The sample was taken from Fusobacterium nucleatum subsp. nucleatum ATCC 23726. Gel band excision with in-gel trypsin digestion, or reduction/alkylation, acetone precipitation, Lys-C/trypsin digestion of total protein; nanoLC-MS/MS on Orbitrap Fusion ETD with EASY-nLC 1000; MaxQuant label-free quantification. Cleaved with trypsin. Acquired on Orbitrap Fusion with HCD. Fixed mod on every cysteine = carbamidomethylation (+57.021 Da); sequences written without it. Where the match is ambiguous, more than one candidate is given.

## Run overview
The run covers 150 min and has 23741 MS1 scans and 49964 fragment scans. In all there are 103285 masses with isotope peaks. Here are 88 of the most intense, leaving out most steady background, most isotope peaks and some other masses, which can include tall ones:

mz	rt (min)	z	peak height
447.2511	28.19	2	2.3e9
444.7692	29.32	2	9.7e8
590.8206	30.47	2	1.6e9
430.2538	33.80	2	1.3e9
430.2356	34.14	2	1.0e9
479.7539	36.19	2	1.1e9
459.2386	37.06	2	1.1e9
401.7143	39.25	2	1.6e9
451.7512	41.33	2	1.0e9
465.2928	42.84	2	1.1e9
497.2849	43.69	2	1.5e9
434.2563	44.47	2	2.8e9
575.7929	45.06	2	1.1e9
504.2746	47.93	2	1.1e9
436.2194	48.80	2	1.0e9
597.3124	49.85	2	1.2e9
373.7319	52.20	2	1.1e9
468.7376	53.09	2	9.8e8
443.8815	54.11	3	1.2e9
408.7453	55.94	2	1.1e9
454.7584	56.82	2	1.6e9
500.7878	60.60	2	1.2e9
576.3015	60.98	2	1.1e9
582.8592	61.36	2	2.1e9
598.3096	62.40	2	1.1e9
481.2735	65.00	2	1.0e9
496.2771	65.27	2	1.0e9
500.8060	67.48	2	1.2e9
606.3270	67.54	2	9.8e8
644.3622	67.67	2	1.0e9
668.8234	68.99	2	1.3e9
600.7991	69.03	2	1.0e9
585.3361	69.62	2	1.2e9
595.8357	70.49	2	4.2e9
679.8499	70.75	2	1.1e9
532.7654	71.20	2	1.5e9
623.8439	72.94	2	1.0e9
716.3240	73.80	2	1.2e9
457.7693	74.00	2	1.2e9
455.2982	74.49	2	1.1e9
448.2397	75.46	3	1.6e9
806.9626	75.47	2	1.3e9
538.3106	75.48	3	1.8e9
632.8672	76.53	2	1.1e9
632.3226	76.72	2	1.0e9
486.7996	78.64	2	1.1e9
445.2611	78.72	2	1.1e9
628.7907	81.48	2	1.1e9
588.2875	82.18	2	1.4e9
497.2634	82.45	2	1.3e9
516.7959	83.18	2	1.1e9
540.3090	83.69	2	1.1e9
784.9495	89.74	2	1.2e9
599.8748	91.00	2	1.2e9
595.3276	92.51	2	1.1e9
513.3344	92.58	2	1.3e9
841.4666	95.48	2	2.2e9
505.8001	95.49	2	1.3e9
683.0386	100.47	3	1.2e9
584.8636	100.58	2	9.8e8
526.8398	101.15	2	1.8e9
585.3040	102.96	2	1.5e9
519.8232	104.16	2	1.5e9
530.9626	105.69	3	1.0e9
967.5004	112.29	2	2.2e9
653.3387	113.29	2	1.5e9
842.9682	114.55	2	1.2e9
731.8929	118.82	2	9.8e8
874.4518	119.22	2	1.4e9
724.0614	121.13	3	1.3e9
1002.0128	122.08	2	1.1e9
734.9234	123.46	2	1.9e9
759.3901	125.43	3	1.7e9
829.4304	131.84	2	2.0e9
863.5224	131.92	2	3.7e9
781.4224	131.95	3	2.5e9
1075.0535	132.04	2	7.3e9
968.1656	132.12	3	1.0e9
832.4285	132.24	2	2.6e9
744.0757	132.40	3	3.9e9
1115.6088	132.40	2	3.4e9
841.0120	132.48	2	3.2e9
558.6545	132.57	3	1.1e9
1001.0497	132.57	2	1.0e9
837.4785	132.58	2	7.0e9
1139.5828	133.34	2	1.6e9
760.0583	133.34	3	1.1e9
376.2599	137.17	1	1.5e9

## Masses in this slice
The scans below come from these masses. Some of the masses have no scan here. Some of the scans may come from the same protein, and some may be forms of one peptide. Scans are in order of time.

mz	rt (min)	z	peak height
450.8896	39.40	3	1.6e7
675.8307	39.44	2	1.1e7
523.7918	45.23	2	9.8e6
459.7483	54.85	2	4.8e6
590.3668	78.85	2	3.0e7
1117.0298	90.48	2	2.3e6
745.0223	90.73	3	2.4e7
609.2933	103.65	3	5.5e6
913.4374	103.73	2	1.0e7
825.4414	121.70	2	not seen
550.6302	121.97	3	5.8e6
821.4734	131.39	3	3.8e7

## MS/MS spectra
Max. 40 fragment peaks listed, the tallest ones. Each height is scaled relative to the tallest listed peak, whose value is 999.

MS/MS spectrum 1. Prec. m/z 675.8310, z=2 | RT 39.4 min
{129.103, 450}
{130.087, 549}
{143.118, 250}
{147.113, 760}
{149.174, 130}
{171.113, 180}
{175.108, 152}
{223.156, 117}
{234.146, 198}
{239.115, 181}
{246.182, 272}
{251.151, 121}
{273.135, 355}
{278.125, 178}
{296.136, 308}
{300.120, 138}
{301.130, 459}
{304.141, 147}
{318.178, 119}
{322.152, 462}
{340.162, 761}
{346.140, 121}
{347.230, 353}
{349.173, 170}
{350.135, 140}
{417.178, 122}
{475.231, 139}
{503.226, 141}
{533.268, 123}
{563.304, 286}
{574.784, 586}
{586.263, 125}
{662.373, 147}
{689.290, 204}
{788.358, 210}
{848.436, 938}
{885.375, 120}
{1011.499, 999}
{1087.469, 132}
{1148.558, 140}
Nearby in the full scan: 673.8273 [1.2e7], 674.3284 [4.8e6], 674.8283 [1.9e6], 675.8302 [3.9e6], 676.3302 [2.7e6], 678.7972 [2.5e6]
Annotated peaks: 129.103 y1-H2O | 130.087 y1-NH3 | 147.113 y1 | 175.108 a2 | 239.115 int(TH) | 246.182 y2 | 273.135 int(HY-CO) | 301.130 int(HY) | 322.152 b3-H2O | 340.162 b3 | 347.230 y3 | 350.135 int(YGE) | 475.231 a4 | 503.226 b4 | 563.304 y5 | 574.784 y10²⁺ | 662.373 y6 | 689.290 b6 | 788.358 b7 | 848.436 y8 | 1011.499 y9 | 1087.469 b10-H2O | 1148.558 y10
Rank 1: TTHYGEVSETVK (secure)
Protein: Bifunctional folate synthesis protein (folK, D5RF45)

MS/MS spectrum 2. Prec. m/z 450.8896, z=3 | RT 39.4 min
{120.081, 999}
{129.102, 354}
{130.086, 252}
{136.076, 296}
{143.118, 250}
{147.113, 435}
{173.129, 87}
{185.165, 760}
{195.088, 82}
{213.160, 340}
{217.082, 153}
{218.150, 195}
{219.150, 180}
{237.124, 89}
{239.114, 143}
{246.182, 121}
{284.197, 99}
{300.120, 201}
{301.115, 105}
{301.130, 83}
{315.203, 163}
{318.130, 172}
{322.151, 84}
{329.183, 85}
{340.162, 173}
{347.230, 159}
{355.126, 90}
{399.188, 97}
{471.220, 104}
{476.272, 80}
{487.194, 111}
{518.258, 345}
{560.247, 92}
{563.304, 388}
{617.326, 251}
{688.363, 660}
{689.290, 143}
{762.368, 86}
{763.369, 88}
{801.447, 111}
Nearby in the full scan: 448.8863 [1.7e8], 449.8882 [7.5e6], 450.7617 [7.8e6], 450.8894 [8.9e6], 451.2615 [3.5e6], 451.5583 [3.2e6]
Same neutral mass as scan 1, in a different charge state and at about the same time. Shared peaks include that scan's b3, b6, y1, y2, y3 and y5.
Annotated peaks: 129.102 y1-H2O | 130.086 y1-NH3 | 136.076 immonium Y | 147.113 y1 | 246.182 y2 | 300.120 int(SET-H2O) | 318.130 int(SET) | 322.151 b3-H2O | 340.162 b3 | 347.230 y3 | 476.272 y4 | 487.194 int(HYGE) | 560.247 b5 | 563.304 y5 | 689.290 b6
Rank 1: TTHYGEVSETVK (secure)
Protein: Bifunctional folate synthesis protein (folK, D5RF45)
Likely co-fragmented peptide: VLAVGNEAK (2+), giving 213.160 b2 | 218.150 y2 | 284.197 b3 | 518.258 y5 | 617.326 y6 | 688.363 y7 | 801.447 y8

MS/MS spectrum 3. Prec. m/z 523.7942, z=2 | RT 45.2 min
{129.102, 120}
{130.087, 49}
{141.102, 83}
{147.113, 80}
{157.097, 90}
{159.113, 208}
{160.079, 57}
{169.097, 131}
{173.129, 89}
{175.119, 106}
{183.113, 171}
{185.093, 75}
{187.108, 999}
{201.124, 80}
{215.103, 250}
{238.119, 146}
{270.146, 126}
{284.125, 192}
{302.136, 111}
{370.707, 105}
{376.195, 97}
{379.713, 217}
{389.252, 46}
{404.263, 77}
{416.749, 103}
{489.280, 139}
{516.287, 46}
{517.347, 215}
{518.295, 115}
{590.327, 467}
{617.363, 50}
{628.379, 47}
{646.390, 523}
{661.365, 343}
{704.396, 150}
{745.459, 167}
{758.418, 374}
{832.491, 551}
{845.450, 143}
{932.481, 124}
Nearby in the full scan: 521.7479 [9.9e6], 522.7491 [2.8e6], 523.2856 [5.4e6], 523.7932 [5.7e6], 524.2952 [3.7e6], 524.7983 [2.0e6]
Annotated peaks: 129.102 y1-H2O | 130.087 y1-NH3 | 147.113 y1 | 187.108 a2 | 215.103 b2 | 284.125 b3-H2O | 302.136 b3 | 404.263 y3 | 416.749 y7²⁺ | 517.347 y4 | 628.379 y5-H2O | 646.390 y5 | 745.459 y6 | 832.491 y7
Rank 1: DVSVEITRK (secure)
Protein: Bifunctional folate synthesis protein (folK, D5RF45)

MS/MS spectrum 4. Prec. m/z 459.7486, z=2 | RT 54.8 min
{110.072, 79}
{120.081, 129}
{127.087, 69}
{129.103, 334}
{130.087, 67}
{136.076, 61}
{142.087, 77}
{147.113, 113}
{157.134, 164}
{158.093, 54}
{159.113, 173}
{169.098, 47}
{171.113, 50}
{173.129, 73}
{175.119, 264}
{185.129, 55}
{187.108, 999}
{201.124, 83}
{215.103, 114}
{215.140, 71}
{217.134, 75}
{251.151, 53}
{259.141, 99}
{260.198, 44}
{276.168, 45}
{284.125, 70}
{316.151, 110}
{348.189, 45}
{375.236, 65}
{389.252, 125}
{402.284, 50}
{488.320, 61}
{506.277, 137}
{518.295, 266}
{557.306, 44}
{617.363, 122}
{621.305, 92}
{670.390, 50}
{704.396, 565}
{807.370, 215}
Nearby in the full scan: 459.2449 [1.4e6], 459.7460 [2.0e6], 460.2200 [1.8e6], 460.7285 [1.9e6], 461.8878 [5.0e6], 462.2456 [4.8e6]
Against scan 3, the neutral mass is about 128.09 Da lighter. The peaks in common include scan 3's b2. Shifted by that mass: that scan's y3 to 276.168 (y2 here), y4 to 389.252 (y3 here), y5 to 518.295 (y4 here), y6 to 617.363 (y5 here), y7 to 704.396 (y6 here).
Annotated peaks: 158.093 y1-NH3 | 175.119 y1 | 187.108 a2 | 215.103 b2 | 215.140 int(IT) | 259.141 y2-NH3 | 276.168 y2 | 284.125 b3-H2O | 316.151 int(SVE) | 389.252 y3 | 518.295 y4 | 617.363 y5 | 704.396 y6
Rank 1: DVSVEITR (secure)
Protein: Bifunctional folate synthesis protein (folK, D5RF45)

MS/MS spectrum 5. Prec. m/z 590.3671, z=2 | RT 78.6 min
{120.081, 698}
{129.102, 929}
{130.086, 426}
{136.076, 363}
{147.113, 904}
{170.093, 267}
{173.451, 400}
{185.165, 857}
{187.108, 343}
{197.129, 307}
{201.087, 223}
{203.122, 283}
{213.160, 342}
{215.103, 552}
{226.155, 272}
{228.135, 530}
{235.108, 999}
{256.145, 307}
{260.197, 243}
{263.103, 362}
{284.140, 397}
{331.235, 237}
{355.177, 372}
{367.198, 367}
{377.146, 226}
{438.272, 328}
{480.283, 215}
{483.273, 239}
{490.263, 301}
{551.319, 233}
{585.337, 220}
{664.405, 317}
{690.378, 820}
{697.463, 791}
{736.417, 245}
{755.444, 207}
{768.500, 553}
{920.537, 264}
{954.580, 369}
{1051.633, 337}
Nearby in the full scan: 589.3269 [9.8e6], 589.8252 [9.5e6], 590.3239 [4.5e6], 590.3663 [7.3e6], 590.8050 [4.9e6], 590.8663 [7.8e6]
Annotated peaks: 129.102 y1-H2O | 130.086 y1-NH3 | 147.113 y1 | 226.155 b2 | 260.197 y2 | 331.235 y3 | 355.177 int(PWA) | 438.272 int(PVGIA) | 483.273 b4 | 697.463 y7 | 736.417 b7 | 768.500 y8 | 920.537 b9 | 954.580 y9 | 1051.633 y10
Rank 1: KPWAPVGIALK (secure)
Protein: Bifunctional folate synthesis protein (folK, D5RF45)
Likely co-fragmented peptide: VDAEVIAIGYK (2+), giving 215.103 b2 | 367.198 y3 | 480.283 y4 | 551.319 y5 | 664.405 y6

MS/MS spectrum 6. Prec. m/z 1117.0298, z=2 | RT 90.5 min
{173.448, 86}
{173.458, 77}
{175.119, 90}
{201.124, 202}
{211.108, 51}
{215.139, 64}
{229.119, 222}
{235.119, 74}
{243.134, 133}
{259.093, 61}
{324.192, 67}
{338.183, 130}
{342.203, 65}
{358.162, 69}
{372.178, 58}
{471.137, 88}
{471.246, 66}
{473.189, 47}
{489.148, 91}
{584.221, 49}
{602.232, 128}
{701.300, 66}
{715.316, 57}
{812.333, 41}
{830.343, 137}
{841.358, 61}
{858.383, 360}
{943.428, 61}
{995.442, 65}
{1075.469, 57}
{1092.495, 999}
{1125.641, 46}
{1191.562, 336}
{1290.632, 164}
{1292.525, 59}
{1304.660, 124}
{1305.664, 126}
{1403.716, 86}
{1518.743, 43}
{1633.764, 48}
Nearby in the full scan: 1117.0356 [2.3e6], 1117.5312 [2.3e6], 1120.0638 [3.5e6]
Annotated peaks: 175.119 y1 | 201.124 a2 | 211.108 b2-H2O | 215.139 int(IE-CO) | 229.119 b2 | 235.119 int(PH) | 243.134 int(IE) | 259.093 int(EE) | 324.192 b3-H2O | 338.183 y2 | 342.203 b3 | 372.178 int(IEE) | 471.246 b4 | 473.189 int(EDDL) | 489.148 int(EEDD) | 715.316 b6 | 812.333 b7-H2O | 830.343 b7 | 841.358 y6-NH3 | 858.383 y6 | 943.428 b8 | 995.442 y7 | 1075.469 y8-NH3 | 1092.495 y8 | 1191.562 y9 | 1290.632 y10 | 1403.716 y11 | 1518.743 y12 | 1633.764 y13
Rank 1: EVIEEDDLVVPHPYMEYR (secure)
Protein: Bifunctional folate synthesis protein (folK, D5RF45)

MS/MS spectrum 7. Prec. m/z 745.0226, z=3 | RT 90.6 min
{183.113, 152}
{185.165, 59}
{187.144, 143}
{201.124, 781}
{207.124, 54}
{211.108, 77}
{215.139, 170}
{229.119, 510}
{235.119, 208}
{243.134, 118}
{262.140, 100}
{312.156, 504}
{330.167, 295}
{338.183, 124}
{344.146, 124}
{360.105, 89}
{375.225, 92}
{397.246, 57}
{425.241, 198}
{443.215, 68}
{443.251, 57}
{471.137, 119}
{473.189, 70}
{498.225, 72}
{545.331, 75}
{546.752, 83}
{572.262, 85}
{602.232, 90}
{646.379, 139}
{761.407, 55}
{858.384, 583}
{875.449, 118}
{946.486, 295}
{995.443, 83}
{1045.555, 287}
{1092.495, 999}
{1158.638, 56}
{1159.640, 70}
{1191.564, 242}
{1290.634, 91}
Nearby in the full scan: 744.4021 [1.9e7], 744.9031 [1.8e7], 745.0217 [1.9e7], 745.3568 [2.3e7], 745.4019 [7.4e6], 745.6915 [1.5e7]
The same neutral mass as scan 6, at another charge and at about the same time. Shared peaks include that scan's b2, y2, y6, y7, y8, y9 and y10.
Annotated peaks: 201.124 a2 | 207.124 int(PH-CO) | 211.108 b2-H2O | 215.139 int(IE-CO) | 229.119 b2 | 235.119 int(PH) | 243.134 int(IE) | 338.183 y2 | 344.146 int(DDL) | 360.105 int(EDD) | 443.215 int(DDLV) | 473.189 int(EDDL) | 498.225 y7²⁺ | 546.752 y8²⁺ | 858.384 y6 | 995.443 y7 | 1092.495 y8 | 1191.564 y9 | 1290.634 y10
Rank 1: EVIEEDDLVVPHPYMEYR (probable)
Protein: Bifunctional folate synthesis protein (folK, D5RF45)
Likely co-fragmented peptide: DLTIVANDTGLIDK (2+), giving 262.140 y2 | 330.167 b3 | 375.225 y3 | 443.251 b4 | 545.331 y5 | 646.379 y6 | 761.407 y7 | 875.449 y8 | 946.486 y9 | 1045.555 y10 | 1158.638 y11

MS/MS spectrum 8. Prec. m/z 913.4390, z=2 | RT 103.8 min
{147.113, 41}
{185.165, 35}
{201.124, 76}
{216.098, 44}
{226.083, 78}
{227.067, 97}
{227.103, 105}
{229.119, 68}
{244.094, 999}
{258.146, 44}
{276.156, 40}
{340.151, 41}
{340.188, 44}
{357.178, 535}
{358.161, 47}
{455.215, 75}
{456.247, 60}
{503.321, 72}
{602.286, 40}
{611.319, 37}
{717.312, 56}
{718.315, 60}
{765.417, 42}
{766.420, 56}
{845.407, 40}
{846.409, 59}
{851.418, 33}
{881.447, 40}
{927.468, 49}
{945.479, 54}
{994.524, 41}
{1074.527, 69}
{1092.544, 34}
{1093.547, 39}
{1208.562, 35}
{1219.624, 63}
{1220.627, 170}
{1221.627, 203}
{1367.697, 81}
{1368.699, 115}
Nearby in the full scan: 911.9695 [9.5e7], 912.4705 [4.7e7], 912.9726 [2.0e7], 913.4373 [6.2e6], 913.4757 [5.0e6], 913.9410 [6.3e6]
Annotated peaks: 147.113 y1 | 201.124 a2 | 229.119 b2 | 258.146 y2-H2O | 276.156 y2 | 340.151 b3-H2O | 358.161 b3 | 851.418 y7 | 1208.562 y10
Rank 1: DLEFIGYHGLFEEEK (probable)
Protein: Bifunctional folate synthesis protein (folK, D5RF45)

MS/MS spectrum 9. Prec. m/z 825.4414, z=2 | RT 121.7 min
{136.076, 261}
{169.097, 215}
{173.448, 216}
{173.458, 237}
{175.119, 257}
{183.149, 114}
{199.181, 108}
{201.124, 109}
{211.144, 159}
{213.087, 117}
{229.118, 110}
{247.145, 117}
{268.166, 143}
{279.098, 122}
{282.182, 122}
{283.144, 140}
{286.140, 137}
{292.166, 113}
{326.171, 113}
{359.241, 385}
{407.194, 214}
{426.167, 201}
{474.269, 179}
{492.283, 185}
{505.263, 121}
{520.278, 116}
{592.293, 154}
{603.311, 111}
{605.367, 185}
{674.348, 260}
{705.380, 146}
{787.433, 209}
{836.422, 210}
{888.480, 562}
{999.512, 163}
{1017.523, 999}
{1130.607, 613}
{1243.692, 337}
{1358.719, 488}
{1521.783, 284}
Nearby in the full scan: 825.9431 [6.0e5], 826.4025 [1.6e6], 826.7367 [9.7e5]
Annotated peaks: 136.076 immonium Y | 175.119 y1 | 201.124 int(DL-CO) | 229.118 int(DL) | 279.098 int(YD) | 292.166 b2 | 359.241 y3 | 407.194 b3 | 474.269 y4 | 492.283 a4 | 505.263 int(YDLI) | 520.278 b4 | 603.311 y5 | 674.348 y6 | 787.433 y7 | 888.480 y8 | 999.512 y9-H2O | 1017.523 y9 | 1130.607 y10 | 1243.692 y11 | 1358.719 y12 | 1521.783 y13
Rank 1: KYDLIETLAEDIAR (secure)
Protein: Bifunctional folate synthesis protein (folK, D5RF45)

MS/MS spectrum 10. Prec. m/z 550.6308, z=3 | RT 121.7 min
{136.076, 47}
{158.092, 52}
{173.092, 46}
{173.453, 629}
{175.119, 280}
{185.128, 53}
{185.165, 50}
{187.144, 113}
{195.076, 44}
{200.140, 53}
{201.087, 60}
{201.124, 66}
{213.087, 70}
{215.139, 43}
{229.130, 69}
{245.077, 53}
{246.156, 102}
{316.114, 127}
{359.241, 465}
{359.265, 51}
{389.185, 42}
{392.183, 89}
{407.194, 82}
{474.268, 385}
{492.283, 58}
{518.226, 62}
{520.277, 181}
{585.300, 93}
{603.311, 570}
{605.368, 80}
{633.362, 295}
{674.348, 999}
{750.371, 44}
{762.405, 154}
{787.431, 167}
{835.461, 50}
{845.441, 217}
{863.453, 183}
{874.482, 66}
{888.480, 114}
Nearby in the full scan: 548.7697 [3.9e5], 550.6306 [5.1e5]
Same neutral mass as scan 9, at another charge and at about the same time. The peaks in common include that scan's b4, y1, y3, y4, y5, y6, y7 and y8.
Annotated peaks: 136.076 immonium Y | 158.092 y1-NH3 | 173.092 int(AE-CO) | 175.119 y1 | 185.128 int(LA) | 187.144 int(TL-CO) | 201.087 int(AE) | 215.139 int(TL) | 229.130 y2-NH3 | 245.077 int(ED) | 246.156 y2 | 316.114 int(AED) | 359.241 y3 | 389.185 b3-H2O | 392.183 int(YDL) | 407.194 b3 | 474.268 y4 | 492.283 a4 | 520.277 b4 | 585.300 y5-H2O | 603.311 y5 | 605.368 a5 | 633.362 b5 | 674.348 y6 | 762.405 b6 | 787.431 y7 | 835.461 a7 | 845.441 b7-H2O | 863.453 b7 | 888.480 y8
Rank 1: KYDLIETLAEDIAR (secure)
Protein: Bifunctional folate synthesis protein (folK, D5RF45)

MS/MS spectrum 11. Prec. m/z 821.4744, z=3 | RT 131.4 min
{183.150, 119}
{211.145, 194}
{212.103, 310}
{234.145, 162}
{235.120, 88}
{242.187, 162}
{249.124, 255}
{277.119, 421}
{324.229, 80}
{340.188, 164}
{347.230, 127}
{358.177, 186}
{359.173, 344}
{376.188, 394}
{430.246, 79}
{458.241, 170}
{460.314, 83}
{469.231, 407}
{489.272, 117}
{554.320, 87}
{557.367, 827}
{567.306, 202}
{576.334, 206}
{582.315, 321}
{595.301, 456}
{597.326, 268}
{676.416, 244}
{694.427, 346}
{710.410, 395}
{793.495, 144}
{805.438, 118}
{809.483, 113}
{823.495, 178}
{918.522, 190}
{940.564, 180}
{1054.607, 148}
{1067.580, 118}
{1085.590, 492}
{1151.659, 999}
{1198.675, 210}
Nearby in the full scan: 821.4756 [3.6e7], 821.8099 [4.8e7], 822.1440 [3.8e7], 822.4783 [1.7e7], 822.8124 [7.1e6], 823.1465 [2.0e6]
Annotated peaks: 183.150 int(PL-CO) | 211.145 int(PL) | 212.103 int(PN) | 234.145 y2 | 235.120 int(HP) | 242.187 int(LK) | 249.124 a2 | 277.119 b2 | 324.229 int(IIP) | 340.188 int(PLE) | 347.230 y3 | 358.177 b3-H2O | 359.173 int(PNF) | 376.188 b3 | 458.241 int(PNFV) | 460.314 y4 | 469.231 int(PLEE) | 489.272 b4 | 557.367 y5 | 576.334 y10²⁺ | 582.315 int(PLEEI) | 595.301 int(PNFVH) | 676.416 y6-H2O | 694.427 y6 | 793.495 y7 | 940.564 y8 | 1054.607 y9 | 1067.580 b9-H2O | 1085.590 b9 | 1151.659 y10 | 1198.675 b10
Rank 1: EFVLKPLEEIIPNFVHPLLSK (secure)
Protein: Bifunctional folate synthesis protein (folK, D5RF45)

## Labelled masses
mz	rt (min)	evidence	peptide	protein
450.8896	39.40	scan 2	TTHYGEVSETVK	folK
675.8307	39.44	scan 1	TTHYGEVSETVK	folK
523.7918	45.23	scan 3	DVSVEITRK	folK
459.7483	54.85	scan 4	DVSVEITR	folK
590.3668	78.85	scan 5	KPWAPVGIALK	folK
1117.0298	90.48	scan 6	EVIEEDDLVVPHPYMEYR	folK
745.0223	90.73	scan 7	EVIEEDDLVVPHPYMEYR	folK
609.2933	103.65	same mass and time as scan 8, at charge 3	DLEFIGYHGLFEEEK	folK
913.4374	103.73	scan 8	DLEFIGYHGLFEEEK	folK
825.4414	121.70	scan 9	KYDLIETLAEDIAR	folK
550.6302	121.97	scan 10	KYDLIETLAEDIAR	folK
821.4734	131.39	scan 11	EFVLKPLEEIIPNFVHPLLSK	folK

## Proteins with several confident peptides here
- Scans 1, 2, 3, 4, 5, 6, 7, 8, 9, 10 and 11: 8 peptides of Bifunctional folate synthesis protein (folK, D5RF45). These scans cover residues 8-22, 50-61, 68-81, 99-118 and 222-260 of its 274 residues.